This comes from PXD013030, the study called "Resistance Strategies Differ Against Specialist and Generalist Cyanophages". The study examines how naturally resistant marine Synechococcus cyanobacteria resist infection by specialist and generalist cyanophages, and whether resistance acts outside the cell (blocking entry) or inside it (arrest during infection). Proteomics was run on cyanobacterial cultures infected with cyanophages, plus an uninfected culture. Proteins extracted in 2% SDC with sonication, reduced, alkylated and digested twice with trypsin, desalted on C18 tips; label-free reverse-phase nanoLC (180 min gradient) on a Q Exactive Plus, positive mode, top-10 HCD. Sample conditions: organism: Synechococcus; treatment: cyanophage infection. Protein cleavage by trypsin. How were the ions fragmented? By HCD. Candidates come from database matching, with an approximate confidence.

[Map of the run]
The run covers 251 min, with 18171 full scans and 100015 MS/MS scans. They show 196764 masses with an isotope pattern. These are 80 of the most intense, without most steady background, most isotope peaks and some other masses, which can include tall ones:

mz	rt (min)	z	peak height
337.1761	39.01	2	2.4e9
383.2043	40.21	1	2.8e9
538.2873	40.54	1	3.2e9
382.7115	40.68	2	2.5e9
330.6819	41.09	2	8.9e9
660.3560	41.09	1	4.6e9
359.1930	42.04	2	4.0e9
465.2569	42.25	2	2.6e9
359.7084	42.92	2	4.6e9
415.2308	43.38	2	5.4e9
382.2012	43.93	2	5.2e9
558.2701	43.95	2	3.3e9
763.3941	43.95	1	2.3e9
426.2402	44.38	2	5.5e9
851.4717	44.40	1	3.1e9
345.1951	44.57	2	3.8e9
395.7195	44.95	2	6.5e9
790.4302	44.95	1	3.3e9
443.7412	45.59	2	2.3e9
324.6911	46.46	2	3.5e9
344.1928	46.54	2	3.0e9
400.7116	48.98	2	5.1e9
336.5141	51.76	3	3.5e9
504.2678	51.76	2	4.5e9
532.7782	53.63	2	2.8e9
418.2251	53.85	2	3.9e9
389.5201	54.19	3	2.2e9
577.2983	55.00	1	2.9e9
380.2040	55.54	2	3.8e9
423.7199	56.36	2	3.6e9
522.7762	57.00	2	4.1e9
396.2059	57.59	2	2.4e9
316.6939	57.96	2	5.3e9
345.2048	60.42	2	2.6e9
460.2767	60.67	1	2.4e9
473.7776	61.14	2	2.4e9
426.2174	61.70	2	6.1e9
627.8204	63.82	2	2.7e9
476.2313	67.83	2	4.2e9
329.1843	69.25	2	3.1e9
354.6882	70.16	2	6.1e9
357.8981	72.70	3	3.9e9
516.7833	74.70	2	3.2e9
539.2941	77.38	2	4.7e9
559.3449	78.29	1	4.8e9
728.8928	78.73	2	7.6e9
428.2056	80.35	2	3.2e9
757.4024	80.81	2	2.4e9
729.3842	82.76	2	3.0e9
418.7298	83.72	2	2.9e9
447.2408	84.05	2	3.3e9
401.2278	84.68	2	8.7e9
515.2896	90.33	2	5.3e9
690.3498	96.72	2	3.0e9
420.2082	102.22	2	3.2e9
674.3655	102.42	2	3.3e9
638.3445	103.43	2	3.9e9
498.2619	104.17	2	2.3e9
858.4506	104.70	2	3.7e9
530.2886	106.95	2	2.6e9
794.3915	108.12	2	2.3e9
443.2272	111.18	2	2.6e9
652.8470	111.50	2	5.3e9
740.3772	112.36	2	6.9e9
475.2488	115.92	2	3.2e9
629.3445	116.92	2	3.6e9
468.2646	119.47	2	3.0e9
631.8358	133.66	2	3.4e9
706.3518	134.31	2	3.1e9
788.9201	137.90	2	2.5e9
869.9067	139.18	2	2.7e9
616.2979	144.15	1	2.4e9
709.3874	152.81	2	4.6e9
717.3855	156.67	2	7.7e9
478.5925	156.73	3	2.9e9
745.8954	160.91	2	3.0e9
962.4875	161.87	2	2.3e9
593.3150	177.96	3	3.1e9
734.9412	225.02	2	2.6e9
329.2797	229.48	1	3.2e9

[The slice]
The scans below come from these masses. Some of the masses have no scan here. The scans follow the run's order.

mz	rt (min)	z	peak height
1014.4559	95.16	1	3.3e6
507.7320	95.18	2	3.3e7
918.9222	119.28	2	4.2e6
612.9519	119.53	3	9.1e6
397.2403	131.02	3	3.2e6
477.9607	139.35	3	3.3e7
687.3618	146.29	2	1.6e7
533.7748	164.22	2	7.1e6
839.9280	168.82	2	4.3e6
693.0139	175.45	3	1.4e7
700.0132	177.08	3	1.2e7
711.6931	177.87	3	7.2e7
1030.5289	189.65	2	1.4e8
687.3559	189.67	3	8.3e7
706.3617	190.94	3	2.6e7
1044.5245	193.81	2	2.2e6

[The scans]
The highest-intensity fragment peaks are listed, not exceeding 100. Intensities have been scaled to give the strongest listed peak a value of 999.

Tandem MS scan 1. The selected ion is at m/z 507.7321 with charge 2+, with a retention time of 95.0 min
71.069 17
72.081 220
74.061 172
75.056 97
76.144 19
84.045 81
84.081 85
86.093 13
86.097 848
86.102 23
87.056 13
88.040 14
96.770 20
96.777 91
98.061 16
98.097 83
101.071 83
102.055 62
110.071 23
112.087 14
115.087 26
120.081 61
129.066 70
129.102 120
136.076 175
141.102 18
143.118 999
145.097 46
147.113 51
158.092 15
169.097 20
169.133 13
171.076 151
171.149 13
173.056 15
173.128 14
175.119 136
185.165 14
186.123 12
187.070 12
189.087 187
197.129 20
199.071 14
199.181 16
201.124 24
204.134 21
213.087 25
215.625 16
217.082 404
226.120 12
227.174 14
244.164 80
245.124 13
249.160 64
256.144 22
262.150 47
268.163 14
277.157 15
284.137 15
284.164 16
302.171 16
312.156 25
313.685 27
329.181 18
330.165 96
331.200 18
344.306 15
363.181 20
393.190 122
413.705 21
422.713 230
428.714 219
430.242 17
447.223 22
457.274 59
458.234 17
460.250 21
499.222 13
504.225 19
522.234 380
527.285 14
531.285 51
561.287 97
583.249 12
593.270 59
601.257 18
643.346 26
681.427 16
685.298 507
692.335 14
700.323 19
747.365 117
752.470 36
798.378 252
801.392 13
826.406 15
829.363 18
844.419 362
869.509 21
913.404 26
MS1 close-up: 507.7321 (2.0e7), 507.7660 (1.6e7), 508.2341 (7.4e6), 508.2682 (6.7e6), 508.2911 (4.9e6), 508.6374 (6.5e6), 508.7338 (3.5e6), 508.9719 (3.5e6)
Best match: TDLYEMSR, confident
Ion assignments: y1 175.119, y2 262.150, y3 393.190, y4 522.234, y5 685.298, y6 798.378, y7 913.404, b2 217.082, b3 330.165, y1-NH3 158.092, y2-NH3 245.124, y4-H2O 504.225, b2-H2O 199.071, b3-H2O 312.156, a1 74.061, a2 189.087, a3 302.171, prec-NH3++ 499.222, LY-CO internal 249.160, LY internal 277.157, immonium E-H2O 84.045, immonium L/I 86.097, immonium D 88.040, immonium E 102.055, immonium R-NH3 112.087, immonium Y 136.076

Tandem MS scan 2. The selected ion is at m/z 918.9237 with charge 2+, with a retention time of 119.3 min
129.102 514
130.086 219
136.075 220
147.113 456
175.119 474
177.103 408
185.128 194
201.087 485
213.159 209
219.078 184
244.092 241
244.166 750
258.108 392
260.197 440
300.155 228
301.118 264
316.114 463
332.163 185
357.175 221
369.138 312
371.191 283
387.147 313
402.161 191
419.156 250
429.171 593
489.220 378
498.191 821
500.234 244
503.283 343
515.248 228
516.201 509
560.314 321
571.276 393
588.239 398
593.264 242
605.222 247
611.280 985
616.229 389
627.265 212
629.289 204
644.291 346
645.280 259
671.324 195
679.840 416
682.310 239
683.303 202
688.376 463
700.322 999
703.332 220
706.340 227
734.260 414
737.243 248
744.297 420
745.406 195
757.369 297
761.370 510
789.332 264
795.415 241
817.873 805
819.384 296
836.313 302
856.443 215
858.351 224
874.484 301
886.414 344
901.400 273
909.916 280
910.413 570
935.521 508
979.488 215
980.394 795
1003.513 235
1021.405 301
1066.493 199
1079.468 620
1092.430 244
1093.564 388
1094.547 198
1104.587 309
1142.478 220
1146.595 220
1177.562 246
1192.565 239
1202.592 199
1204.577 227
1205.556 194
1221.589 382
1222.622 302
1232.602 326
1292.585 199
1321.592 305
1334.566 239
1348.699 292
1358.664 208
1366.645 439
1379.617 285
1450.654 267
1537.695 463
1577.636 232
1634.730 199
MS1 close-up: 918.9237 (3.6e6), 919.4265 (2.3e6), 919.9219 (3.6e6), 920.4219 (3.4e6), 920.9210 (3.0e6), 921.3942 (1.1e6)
Best match: AEDYHQNYAELNELK, confident
Ion assignments: y1 147.113, y2 260.197, y4 503.283, y6 745.406, y9 1093.564, y10 1221.589, y11 1358.664, y11++ 679.840, y12++ 761.370, b2 201.087, b3 316.114, b5 616.229, b6 744.297, b7 858.351, b8 1021.405, b9 1092.430, b11 1334.566, b13 1577.636, b13++ 789.332, y1-H2O 129.102, y1-NH3 130.086, y10-NH3 1204.577, y11-NH3++ 671.324, a5 588.239, prec-H2O++ 909.916, prec-NH3++ 910.413, ELN internal 357.175, immonium Y 136.075

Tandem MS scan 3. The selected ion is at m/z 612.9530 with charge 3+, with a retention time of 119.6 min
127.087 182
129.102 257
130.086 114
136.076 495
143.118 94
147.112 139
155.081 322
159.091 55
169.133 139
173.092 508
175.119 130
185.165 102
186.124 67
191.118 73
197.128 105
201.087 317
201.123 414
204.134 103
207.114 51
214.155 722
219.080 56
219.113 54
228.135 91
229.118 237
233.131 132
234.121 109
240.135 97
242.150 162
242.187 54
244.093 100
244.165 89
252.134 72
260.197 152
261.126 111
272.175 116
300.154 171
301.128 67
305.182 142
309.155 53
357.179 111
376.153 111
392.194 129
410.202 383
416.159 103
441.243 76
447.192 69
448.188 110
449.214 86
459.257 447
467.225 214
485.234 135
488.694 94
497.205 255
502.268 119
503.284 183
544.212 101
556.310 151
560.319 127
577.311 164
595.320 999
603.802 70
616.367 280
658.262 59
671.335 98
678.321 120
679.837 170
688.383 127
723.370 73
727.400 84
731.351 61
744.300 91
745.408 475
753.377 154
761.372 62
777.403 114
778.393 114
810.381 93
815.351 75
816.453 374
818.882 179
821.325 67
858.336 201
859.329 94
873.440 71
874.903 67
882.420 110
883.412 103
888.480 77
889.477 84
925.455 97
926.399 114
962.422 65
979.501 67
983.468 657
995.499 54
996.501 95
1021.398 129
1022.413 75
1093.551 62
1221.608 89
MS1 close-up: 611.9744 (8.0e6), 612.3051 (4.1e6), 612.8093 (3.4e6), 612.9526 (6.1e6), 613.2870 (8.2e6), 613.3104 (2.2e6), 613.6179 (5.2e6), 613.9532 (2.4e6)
The same neutral mass as scan 2, in a different charge state and at about the same time. Shared peaks include scan 2's y1, y2, y4, y6, y9, y10, y11++ and y12++.
Best match: AEDYHQNYAELNELK, confident
Ion assignments: y1 147.112, y2 260.197, y4 503.284, y5 616.367, y6 745.408, y7 816.453, y8 979.501, y9 1093.551, y10 1221.608, y11++ 679.837, y12++ 761.372, y13++ 818.882, y14++ 883.412, b2 201.087, b6 744.300, b7 858.336, b8 1021.398, y1-H2O 129.102, y1-NH3 130.086, y2-H2O 242.187, y6-H2O 727.400, a2 173.092, ELN internal 357.179, DYH internal 416.159, DYHQ internal 544.212, immonium Y 136.076

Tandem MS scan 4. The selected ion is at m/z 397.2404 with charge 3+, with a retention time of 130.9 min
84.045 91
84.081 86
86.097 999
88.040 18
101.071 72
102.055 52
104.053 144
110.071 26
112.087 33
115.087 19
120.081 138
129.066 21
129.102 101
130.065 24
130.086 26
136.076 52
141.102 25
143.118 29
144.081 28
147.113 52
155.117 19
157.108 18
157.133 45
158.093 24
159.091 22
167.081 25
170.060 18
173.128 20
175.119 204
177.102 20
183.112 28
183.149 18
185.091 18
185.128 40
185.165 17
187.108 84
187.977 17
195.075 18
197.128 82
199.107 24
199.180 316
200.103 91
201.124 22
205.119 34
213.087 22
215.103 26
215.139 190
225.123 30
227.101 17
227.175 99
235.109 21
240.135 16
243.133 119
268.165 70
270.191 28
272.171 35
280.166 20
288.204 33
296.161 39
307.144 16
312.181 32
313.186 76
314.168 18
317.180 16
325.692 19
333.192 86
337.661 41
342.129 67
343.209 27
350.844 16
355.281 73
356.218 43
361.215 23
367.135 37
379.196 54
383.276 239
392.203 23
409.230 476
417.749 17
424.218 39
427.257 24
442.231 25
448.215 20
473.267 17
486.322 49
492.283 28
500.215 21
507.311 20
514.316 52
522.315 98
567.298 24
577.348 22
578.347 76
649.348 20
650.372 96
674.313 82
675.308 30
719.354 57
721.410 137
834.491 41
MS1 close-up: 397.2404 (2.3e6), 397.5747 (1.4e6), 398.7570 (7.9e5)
Best match: LLELAQIPHR, confident
Ion assignments: y1 175.119, y2 312.181, y3 409.230, y3++ 205.119, y4 522.315, y5 650.372, y5++ 325.692, y6 721.410, y7 834.491, y7++ 417.749, b2 227.175, b3 356.218, y1-H2O 157.108, y1-NH3 158.093, y3-NH3 392.203, y5-NH3++ 317.180, y8-H2O++ 473.267, a2 199.180, LA-CO internal 157.133, LA internal 185.128, AQ internal 200.103, LE-CO internal 215.139, LE-H2O internal 225.123, LE internal 243.133, ELA-H2O internal 296.161, LAQ internal 313.186, ELA internal 314.168, LELA internal 427.257, ELAQ internal 442.231, immonium E-H2O 84.045, immonium L/I 86.097, immonium Q 101.071, immonium E 102.055, immonium H 110.071, immonium R-NH3 112.087

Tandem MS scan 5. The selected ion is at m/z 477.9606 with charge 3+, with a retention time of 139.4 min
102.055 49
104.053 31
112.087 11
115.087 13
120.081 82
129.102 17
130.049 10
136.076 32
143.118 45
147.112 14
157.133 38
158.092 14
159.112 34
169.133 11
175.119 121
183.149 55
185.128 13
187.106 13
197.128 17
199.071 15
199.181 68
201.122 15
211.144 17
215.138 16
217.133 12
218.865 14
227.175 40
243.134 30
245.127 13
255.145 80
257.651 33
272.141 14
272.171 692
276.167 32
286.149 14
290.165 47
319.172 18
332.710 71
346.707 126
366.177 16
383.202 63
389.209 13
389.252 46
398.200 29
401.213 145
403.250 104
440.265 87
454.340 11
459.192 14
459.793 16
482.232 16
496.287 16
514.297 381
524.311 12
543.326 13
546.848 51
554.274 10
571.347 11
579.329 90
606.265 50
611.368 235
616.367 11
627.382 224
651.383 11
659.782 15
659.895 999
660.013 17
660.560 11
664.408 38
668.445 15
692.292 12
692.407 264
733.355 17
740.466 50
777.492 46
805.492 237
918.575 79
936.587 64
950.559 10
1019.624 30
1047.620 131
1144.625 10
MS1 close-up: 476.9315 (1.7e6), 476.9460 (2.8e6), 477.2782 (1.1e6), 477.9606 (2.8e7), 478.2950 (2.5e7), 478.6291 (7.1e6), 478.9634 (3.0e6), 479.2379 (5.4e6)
Best match: LPERPVLLIEPR, confident
Ion assignments: y1 175.119, y2 272.171, y3 401.213, y4 514.297, y4++ 257.651, y5 627.382, y6 740.466, y8 936.587, y9++ 546.848, y10++ 611.368, y11++ 659.895, y11+++ 440.265, b2 211.144, b4 496.287, b6 692.407, b6++ 346.707, b7 805.492, b7++ 403.250, b8 918.575, b8++ 459.793, y1-NH3 158.092, y2-NH3 255.145, y3-H2O 383.202, y11-NH3++ 651.383, a2 183.149, a7 777.492, PV-CO internal 169.133, PV internal 197.128, LL-CO internal 199.181, IE-CO internal 215.138, LL internal 227.175, IE internal 243.134, ER internal 286.149, immonium E 102.055, immonium R-NH3 112.087

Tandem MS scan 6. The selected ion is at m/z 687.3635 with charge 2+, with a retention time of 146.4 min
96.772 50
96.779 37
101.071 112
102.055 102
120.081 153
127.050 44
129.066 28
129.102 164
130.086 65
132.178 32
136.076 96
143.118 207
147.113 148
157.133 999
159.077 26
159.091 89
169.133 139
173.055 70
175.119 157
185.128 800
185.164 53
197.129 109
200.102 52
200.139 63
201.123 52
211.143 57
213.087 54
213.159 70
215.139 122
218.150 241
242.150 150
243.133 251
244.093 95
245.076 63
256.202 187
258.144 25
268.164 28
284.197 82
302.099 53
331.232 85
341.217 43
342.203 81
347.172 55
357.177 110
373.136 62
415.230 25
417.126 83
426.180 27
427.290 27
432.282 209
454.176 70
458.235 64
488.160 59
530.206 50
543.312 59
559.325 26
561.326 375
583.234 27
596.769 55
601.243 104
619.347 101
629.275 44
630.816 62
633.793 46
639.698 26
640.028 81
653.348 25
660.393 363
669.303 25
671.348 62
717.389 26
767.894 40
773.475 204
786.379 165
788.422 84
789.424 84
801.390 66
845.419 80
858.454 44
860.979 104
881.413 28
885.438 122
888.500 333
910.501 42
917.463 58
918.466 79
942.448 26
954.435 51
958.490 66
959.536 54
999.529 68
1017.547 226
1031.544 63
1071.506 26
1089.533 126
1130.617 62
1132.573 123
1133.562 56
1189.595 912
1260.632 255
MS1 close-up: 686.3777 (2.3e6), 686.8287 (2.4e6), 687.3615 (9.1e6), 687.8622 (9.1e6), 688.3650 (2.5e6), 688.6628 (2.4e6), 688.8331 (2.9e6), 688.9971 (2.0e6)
Best match: LAGDEDLVETIAK, confident
Ion assignments: y1 147.113, y2 218.150, y3 331.232, y4 432.282, y5 561.326, y6 660.393, y7 773.475, y8 888.500, y9 1017.547, y10 1132.573, y11 1189.595, y12 1260.632, y12++ 630.816, b2 185.128, b3 242.150, b4 357.177, b6 601.243, b9 942.448, y1-H2O 129.102, y1-NH3 130.086, y2-H2O 200.139, y2-NH3 201.123, y5-H2O 543.312, y9-H2O 999.529, b6-H2O 583.234, a2 157.133, AG-CO internal 101.071, AG internal 129.066, GD internal 173.055, LV-CO internal 185.164, TI-H2O internal 197.129, LV internal 213.159, TI internal 215.139, AGD internal 244.093, DE internal 245.076, GDE internal 302.099, LVE internal 342.203, AGDE internal 373.136, GDED internal 417.126, immonium E 102.055

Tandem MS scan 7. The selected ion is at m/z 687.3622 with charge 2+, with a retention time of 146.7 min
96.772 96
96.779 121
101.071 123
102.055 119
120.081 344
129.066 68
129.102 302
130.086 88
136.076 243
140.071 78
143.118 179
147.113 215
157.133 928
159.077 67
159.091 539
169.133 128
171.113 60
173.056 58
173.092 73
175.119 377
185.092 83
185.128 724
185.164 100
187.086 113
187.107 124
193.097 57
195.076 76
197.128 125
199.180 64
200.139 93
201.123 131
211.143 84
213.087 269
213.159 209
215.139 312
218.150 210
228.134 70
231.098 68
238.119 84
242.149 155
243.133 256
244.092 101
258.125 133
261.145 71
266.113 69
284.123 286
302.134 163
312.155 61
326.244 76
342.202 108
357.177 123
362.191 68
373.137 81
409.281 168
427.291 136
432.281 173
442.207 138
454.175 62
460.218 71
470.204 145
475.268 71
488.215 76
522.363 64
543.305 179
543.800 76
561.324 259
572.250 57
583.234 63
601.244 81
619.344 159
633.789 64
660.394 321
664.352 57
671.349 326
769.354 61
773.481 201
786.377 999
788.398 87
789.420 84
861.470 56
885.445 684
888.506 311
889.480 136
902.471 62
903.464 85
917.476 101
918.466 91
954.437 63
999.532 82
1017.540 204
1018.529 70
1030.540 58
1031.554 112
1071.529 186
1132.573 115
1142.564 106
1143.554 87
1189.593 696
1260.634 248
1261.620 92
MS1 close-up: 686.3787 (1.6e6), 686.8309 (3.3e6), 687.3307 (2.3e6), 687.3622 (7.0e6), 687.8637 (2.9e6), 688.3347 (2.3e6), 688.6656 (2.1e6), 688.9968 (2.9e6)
The same precursor as scan 6 and at about the same time. The peaks in common include that scan's y5, y6, y7, y8, y9, y10, y11 and y12.
Best match: LAGDEDLVETIAK, confident
Ion assignments: y1 147.113, y2 218.150, y4 432.281, y5 561.324, y6 660.394, y7 773.481, y8 888.506, y9 1017.540, y10 1132.573, y11 1189.593, y12 1260.634, b2 185.128, b3 242.149, b4 357.177, b6 601.244, y1-H2O 129.102, y1-NH3 130.086, y2-H2O 200.139, y2-NH3 201.123, y9-H2O 999.532, b6-H2O 583.234, a2 157.133, AGD internal 244.092, LVE internal 342.202, AGDE internal 373.137, immonium E 102.055

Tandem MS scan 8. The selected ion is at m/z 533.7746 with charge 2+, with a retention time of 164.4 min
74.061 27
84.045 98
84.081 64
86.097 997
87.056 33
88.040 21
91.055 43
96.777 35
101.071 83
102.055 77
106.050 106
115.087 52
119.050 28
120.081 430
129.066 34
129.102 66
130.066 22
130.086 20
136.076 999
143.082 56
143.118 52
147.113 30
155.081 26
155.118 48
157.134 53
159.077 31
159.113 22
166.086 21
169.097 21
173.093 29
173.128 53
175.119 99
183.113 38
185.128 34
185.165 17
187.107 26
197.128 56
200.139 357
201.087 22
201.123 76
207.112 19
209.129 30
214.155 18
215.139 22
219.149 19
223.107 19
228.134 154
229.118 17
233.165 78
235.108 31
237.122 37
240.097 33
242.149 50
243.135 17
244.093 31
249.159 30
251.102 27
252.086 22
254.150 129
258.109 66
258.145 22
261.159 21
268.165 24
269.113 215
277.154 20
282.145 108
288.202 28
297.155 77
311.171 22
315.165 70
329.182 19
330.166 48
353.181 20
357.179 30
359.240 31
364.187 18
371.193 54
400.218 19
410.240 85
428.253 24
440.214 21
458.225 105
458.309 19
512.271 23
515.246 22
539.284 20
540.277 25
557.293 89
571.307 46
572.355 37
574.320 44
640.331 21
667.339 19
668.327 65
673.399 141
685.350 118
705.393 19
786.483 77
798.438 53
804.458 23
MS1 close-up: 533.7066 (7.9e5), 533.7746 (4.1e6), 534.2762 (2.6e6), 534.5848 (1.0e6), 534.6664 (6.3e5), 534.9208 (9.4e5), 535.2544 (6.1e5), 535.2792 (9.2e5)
Best match: (cam)-GISLEQIYS, leaning
Ion assignments: y1 106.050, y2 269.113, b2 228.134, b3 315.165, b4 428.253, b5 557.293, b6 685.350, b7 798.438, y1-H2O 88.040, y2-H2O 251.102, y3-H2O 364.187, b3-H2O 297.155, b4-H2O 410.240, b5-H2O 539.284, b6-H2O 667.339, b6-NH3 668.327, a1 87.056, a2 200.139, IS-CO internal 173.128, IS-H2O internal 183.113, IS internal 201.123, QI-CO internal 214.155, LE-CO internal 215.139, EQ-H2O internal 240.097, QI internal 242.149, LE internal 243.135, IY-CO internal 249.159, EQ internal 258.109, IY internal 277.154, SLE internal 330.166, LEQ-H2O internal 353.181, LEQ internal 371.193, SLEQ internal 458.225, immonium E-H2O 84.045, immonium L/I 86.097, immonium Q 101.071, immonium E 102.055, immonium Y 136.076

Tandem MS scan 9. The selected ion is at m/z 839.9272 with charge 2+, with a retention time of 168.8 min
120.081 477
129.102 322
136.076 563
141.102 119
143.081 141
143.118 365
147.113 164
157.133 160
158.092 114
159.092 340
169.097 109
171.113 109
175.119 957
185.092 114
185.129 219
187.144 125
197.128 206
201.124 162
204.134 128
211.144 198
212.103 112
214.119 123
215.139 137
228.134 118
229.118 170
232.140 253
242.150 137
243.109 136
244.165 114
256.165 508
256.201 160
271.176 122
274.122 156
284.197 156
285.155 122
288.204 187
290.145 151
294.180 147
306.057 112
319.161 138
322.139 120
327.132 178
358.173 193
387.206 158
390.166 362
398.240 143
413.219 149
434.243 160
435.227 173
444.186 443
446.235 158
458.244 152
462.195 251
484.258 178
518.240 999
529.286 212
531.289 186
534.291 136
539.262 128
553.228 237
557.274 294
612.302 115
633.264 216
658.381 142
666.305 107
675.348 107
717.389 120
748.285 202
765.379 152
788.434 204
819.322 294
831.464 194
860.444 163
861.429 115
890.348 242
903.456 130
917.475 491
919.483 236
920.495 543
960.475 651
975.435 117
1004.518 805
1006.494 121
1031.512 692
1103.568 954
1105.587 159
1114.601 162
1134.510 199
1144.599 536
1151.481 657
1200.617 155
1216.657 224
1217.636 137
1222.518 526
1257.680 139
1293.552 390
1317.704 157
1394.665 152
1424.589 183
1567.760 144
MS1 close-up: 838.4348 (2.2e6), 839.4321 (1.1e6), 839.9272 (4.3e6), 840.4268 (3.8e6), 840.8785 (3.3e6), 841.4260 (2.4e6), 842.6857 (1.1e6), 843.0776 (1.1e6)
Best match: SSWTIVSGSDQLELR via the M+1 peak, confident
Ion assignments: y1 175.119, y2 288.204, y5 658.381, y7 860.444, y8 917.475, y9 1004.518, y10 1103.568, y11 1216.657, y12 1317.704, b4 462.195, y1-NH3 158.092, y2-NH3 271.176, b4-H2O 444.186, b5-H2O 557.274, immonium W 159.092

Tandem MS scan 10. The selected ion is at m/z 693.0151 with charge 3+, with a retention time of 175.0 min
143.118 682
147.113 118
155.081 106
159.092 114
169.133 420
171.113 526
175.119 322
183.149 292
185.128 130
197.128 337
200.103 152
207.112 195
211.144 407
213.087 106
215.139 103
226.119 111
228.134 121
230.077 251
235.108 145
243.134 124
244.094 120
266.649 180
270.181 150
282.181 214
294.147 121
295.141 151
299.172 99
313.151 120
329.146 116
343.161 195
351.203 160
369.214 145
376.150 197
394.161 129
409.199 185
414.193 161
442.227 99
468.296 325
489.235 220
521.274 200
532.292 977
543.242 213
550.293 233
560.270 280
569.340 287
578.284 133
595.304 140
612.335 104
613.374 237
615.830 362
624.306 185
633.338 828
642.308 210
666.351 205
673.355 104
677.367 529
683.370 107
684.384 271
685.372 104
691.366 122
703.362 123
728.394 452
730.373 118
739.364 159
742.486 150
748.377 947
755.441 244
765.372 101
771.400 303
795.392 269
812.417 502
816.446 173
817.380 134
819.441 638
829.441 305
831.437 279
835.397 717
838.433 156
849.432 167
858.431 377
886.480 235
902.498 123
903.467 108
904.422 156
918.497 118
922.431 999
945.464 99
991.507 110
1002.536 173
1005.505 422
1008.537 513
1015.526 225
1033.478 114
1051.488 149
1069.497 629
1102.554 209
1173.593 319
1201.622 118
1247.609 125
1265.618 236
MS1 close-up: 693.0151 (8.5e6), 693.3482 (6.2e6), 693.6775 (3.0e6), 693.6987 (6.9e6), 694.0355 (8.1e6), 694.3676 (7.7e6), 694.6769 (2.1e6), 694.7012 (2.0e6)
Best match: GIVN(deam)NLAEPVFSSDTPM(ox)IR, leaning; or GIVNN(deam)LAEPVFSSDTPM(ox)IR, doubtful
Ion assignments, assuming the first: y1 175.119, y4 532.292, y4++ 266.649, y5 633.338, y7 835.397, y8 922.431, y9 1069.497, y11 1265.618, y16++ 904.422, b2 171.113, b3 270.181, b6 612.335, b7 683.370, b8 812.417, b10 1008.537, y4-CH4SO 468.296, y5-CH4SO 569.340, y7-CH4SO 771.400, y7-H2O 817.380, y7-H2O++ 409.199, y8-CH4SO 858.431, y9-CH4SO 1005.505, y9-H2O 1051.488, y11-CH4SO 1201.622, y11-H2O 1247.609, y11-H2O++ 624.306, b6-NH3 595.304, b7-NH3 666.351, b8-NH3 795.392, b10-NH3 991.507, a2 143.118, PV-CO internal 169.133, LA internal 185.128, PV internal 197.128, FS-CO internal 207.112, NL internal 228.134, N(deam)N internal 230.077, FS internal 235.108, NLA internal 299.172, VN(deam)N internal 329.146, N(deam)NL internal 343.161, IVN(deam)N internal 442.227

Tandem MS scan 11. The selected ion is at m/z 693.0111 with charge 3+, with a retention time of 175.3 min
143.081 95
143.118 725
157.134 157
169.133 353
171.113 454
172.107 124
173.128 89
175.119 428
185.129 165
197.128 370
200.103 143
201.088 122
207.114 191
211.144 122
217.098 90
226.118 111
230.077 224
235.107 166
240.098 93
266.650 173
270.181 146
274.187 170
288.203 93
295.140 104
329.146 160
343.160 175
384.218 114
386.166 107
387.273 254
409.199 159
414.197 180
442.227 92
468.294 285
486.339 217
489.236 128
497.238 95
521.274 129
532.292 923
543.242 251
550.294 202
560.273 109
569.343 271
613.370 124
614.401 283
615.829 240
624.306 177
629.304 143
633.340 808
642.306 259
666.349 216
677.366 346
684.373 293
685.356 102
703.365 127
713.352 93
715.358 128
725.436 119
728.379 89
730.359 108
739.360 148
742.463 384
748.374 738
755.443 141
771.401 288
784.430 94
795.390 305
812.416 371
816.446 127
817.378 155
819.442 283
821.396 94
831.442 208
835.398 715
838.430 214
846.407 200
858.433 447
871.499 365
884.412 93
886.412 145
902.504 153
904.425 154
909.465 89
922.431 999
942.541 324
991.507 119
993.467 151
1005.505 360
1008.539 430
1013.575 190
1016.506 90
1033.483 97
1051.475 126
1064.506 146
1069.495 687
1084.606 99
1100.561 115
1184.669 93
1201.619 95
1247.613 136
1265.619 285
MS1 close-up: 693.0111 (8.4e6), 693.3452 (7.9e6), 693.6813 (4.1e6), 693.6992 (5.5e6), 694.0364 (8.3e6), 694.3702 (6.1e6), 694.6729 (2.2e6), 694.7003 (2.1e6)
Best match: GIVNN(deam)LAEPVFSSDTPM(ox)IR, leaning; or GIVN(deam)NLAEPVFSSDTPM(ox)IR, doubtful
Ion assignments, assuming the first: y1 175.119, y2 288.203, y4 532.292, y4++ 266.650, y5 633.340, y6 748.374, y7 835.398, y8 922.431, y9 1069.495, y11 1265.619, y16++ 904.425, b2 171.113, b3 270.181, b8 812.416, b9 909.465, b10 1008.539, y4-CH4SO 468.294, y5-CH4SO 569.343, y6-H2O 730.359, y7-CH4SO 771.401, y7-H2O++ 409.199, y8-CH4SO 858.433, y9-CH4SO 1005.505, y11-CH4SO 1201.619, y11-H2O 1247.613, y11-H2O++ 624.306, b7-NH3 666.349, b8-NH3 795.390, b10-NH3 991.507, a2 143.118, LA-CO internal 157.134, PV-CO internal 169.133, LA internal 185.129, PV internal 197.128, AE internal 201.088, FS-CO internal 207.114, FS-H2O internal 217.098, NN(deam) internal 230.077, FS internal 235.107, VNN(deam) internal 329.146, NN(deam)L internal 343.160, NN(deam)LA internal 414.197, IVNN(deam) internal 442.227

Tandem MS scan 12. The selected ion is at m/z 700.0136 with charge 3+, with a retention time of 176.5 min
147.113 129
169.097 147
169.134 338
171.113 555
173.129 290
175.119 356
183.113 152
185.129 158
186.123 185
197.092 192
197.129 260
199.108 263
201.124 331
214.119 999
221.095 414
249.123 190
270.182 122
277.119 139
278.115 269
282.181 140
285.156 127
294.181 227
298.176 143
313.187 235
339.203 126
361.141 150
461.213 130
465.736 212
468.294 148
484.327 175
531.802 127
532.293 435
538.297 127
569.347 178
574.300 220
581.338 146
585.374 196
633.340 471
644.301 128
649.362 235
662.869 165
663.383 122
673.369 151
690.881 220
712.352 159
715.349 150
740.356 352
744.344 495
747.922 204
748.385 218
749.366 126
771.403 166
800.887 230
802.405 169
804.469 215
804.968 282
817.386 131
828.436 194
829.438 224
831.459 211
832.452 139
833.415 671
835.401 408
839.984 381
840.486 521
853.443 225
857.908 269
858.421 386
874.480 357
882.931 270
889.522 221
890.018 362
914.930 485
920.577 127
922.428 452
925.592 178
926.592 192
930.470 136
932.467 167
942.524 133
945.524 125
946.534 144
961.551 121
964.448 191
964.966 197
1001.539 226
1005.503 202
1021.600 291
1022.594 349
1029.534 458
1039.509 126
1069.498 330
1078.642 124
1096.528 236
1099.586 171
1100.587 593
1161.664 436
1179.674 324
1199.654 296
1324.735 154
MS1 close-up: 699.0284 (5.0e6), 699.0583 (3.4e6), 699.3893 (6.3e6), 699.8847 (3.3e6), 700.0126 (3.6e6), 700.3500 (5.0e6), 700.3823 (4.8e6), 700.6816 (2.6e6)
Best match: GIVNNLAEPVFSSDTPM(ox)IR and a sodium ion in place of a proton (+21.982 Da), position not fixed by the fragments, fairly confident
Ion assignments: y1 175.119, y4 532.293, y5 633.340, y7 835.401, y8 922.428, y9 1069.498, y13++ 744.344, y14++ 800.887, y15++ 857.908, y16++ 914.930, b2 171.113, b3 270.182, b8 833.415, b9 930.470, b10 1029.534, y4-CH4SO 468.294, y7-CH4SO 771.403, y7-H2O 817.386, y9-CH4SO 1005.503, y16-CH4SO++ 882.931, a10 1001.539

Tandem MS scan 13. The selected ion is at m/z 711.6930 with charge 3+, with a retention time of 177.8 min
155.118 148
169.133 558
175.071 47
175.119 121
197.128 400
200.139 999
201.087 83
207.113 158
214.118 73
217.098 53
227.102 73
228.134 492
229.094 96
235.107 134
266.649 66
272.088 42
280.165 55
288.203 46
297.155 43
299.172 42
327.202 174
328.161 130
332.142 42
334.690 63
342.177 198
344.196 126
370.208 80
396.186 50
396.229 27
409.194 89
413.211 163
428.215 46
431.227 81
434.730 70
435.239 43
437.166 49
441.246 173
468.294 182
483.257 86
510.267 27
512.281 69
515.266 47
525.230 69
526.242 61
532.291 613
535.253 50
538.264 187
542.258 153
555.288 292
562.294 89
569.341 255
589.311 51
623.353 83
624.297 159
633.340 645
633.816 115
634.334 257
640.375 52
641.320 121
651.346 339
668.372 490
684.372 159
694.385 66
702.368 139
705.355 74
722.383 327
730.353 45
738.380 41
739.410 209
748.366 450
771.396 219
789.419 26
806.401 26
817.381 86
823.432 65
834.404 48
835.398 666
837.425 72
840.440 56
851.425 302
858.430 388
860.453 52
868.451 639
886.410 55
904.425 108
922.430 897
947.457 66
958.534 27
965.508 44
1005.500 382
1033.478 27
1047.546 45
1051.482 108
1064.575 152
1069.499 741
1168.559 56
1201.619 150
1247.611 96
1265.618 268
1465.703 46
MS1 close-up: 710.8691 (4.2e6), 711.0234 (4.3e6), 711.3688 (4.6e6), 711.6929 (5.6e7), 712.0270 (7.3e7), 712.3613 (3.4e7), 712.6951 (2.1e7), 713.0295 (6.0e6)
Best match: (cam)-GIVNNLAEPVFSSDTPM(ox)IR, doubtful
Ion assignments: y1 175.119, y2 288.203, y3 435.239, y4 532.291, y4++ 266.649, y5 633.340, y6 748.366, y7 835.398, y8 922.430, y9 1069.499, y9++ 535.253, y10 1168.559, y11 1265.618, y13 1465.703, b2 228.134, b3 327.202, b4 441.246, b5 555.288, b6 668.372, b7 739.410, b8 868.451, b9 965.508, b10 1064.575, y4-CH4SO 468.294, y4-NH3 515.266, y5-CH4SO 569.341, y6-CH4SO 684.372, y6-H2O 730.353, y7-CH4SO 771.396, y7-H2O 817.381, y7-H2O++ 409.194, y8-CH4SO 858.430, y8-H2O 904.425, y9-CH4SO 1005.500, y9-H2O 1051.482, y11-CH4SO 1201.619, y11-H2O 1247.611, b5-NH3 538.264, b6-NH3 651.346, b7-NH3 722.383, b8-NH3 851.425, b10-NH3 1047.546, a2 200.139, a6 640.375, PV-CO internal 169.133, SS internal 175.071, PV internal 197.128, AE internal 201.087, FS-CO internal 207.113, VN internal 214.118, FS-H2O internal 217.098, EP internal 227.102, NN internal 229.094, FS internal 235.107, NLA internal 299.172, VNN internal 328.161, NNL internal 342.177, PVF internal 344.196, NLAE internal 428.215, PVFS internal 431.227, FSSD internal 437.166

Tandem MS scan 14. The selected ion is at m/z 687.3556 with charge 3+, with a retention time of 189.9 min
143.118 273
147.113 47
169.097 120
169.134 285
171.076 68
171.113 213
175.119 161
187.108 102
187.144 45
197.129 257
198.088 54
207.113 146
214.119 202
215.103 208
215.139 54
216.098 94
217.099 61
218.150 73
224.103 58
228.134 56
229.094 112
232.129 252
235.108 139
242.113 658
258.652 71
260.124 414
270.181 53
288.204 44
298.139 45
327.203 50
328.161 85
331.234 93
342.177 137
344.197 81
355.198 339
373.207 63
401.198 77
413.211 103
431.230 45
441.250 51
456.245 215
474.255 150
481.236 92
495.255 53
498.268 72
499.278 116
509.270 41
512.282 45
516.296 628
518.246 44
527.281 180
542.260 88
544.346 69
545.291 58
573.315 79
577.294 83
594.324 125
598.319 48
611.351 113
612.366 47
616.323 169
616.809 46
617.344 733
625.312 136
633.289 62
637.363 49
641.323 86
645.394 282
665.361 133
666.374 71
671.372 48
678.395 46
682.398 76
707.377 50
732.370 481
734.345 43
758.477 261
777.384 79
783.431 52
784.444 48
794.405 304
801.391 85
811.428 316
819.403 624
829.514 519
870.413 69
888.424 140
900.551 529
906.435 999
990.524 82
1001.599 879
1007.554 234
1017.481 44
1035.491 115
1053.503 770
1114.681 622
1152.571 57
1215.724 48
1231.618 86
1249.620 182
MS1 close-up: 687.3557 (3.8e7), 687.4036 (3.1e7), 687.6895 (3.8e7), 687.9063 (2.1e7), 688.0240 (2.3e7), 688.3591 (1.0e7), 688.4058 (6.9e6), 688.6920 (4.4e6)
Compared with scan 12, this peptide measures about 37.97 Da lighter. The peaks in common include that scan's b2, b3 and y1.
Best match: GIVNNLAEPVFSSDTPMIR, confident
Ion assignments: y1 175.119, y2 288.204, y4 516.296, y4++ 258.652, y5 617.344, y6 732.370, y7 819.403, y8 906.435, y9 1053.503, y10 1152.571, y11 1249.620, y11++ 625.312, b2 171.113, b3 270.181, b5 498.268, b6 611.351, b8 811.428, b10 1007.554, y7-H2O 801.391, y7-H2O++ 401.198, y8-H2O 888.424, y9-H2O 1035.491, y9-H2O++ 518.246, y11-H2O 1231.618, y11-NH3++ 616.809, b5-NH3 481.236, b6-NH3 594.324, b7-NH3 665.361, b8-NH3 794.405, b10-NH3 990.524, a2 143.118, a8 783.431, PV-CO internal 169.134, PV internal 197.129, FS-CO internal 207.113, VN internal 214.119, FS-H2O internal 217.099, NL internal 228.134, NN internal 229.094, FS internal 235.108, AEP internal 298.139, IVN internal 327.203, VNN internal 328.161, NNL internal 342.177, PVF internal 344.197, PVFS internal 431.230, PVFSSD internal 633.289

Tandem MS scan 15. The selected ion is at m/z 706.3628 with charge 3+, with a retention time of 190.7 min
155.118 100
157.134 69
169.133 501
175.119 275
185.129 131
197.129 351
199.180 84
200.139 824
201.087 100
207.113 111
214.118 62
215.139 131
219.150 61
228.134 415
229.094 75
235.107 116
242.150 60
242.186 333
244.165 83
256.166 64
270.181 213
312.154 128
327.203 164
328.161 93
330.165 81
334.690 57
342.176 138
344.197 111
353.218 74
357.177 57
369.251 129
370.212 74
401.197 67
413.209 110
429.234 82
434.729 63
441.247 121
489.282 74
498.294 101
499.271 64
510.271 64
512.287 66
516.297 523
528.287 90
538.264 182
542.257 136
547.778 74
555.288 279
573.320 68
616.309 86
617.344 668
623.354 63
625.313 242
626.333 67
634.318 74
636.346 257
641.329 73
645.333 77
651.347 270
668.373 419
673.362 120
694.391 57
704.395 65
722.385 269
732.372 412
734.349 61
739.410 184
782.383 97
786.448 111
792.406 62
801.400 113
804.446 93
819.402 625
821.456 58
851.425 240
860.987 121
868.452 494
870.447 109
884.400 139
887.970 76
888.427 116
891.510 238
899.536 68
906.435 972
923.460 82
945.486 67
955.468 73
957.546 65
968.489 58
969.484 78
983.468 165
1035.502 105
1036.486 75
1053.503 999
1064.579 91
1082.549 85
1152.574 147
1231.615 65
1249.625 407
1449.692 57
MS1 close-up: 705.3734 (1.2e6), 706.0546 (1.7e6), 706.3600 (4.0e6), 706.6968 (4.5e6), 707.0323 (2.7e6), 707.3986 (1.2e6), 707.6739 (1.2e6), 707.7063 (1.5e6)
Best match: (cam)-GIVNNLAEPVFSSDTPMIR, doubtful
Ion assignments: y1 175.119, y4 516.297, y5 617.344, y6 732.372, y7 819.402, y8 906.435, y9 1053.503, y10 1152.574, y11 1249.625, y11++ 625.313, y13 1449.692, b2 228.134, b3 327.203, b4 441.247, b5 555.288, b6 668.373, b7 739.410, b8 868.452, b10 1064.579, y4-NH3 499.271, y7-H2O 801.400, y7-H2O++ 401.197, y8-H2O 888.427, y9-H2O 1035.502, y9-NH3 1036.486, y11-H2O 1231.615, y11-H2O++ 616.309, b5-NH3 538.264, b6-NH3 651.347, b7-NH3 722.385, b8-NH3 851.425, a2 200.139, LA-CO internal 157.134, PV-CO internal 169.133, LA internal 185.129, PV internal 197.129, AE internal 201.087, FS-CO internal 207.113, VN internal 214.118, NN internal 229.094, FS internal 235.107, VNN internal 328.161, NNL internal 342.176, PVF internal 344.197

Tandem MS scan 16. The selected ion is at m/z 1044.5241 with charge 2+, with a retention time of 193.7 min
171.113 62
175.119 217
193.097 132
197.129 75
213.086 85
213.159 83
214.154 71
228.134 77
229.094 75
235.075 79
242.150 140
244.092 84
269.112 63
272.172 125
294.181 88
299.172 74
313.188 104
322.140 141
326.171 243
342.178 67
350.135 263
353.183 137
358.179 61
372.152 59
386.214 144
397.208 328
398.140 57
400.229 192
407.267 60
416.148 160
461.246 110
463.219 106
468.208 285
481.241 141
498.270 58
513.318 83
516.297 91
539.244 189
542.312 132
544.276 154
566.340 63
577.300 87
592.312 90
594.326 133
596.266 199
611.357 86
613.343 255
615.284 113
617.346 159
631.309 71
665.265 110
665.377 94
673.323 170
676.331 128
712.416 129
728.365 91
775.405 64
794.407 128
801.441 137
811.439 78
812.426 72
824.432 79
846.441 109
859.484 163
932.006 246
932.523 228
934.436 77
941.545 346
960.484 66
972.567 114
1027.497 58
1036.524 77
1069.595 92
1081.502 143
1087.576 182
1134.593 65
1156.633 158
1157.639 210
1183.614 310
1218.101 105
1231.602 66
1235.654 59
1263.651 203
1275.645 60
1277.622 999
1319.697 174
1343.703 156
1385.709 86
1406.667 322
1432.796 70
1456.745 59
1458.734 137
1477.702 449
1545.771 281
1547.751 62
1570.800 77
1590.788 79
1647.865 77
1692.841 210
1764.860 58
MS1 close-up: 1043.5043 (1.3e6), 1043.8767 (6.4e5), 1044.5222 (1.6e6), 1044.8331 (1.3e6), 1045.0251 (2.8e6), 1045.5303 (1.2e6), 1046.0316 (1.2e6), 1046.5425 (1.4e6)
Best match: GIVNNLAEPVFS(fo)SDTPMIR, tentative; or GIVNNLAEPVFSS(fo)DTPMIR, tentative
Ion assignments, assuming the first: y1 175.119, y4 516.297, y5 617.346, y8 934.436, y9 1081.502, y11 1277.622, y12 1406.667, y13 1477.702, y14 1590.788, b2 171.113, b5 498.270, b6 611.357, b8 811.439, b5-NH3 481.241, b6-NH3 594.326, b8-NH3 794.407, NLA internal 299.172, EPV internal 326.171, NNL internal 342.178, FS(fo)S internal 350.135, AEPV internal 397.208

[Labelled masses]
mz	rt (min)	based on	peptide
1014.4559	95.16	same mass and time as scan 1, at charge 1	TDLYEMSR
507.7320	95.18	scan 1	TDLYEMSR
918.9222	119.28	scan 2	AEDYHQNYAELNELK
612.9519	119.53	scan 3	AEDYHQNYAELNELK
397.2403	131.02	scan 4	LLELAQIPHR
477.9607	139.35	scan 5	LPERPVLLIEPR
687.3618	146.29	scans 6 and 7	LAGDEDLVETIAK
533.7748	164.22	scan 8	(cam)-GISLEQIYS (uncertain)
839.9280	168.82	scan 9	SSWTIVSGSDQLELR via the M+1 peak
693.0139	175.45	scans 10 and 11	GIVN(deam)NLAEPVFSSDTPM(ox)IR (site uncertain)
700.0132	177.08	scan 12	GIVNNLAEPVFSSDTPM(ox)IR and a sodium ion in place of a proton (+21.982 Da), position not fixed by the fragments
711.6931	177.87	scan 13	(cam)-GIVNNLAEPVFSSDTPM(ox)IR (only a guess)
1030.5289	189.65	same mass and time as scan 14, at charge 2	GIVNNLAEPVFSSDTPMIR
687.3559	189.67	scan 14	GIVNNLAEPVFSSDTPMIR
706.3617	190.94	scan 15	(cam)-GIVNNLAEPVFSSDTPMIR (only a guess)
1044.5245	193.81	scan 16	GIVNNLAEPVFS(fo)SDTPMIR (site uncertain)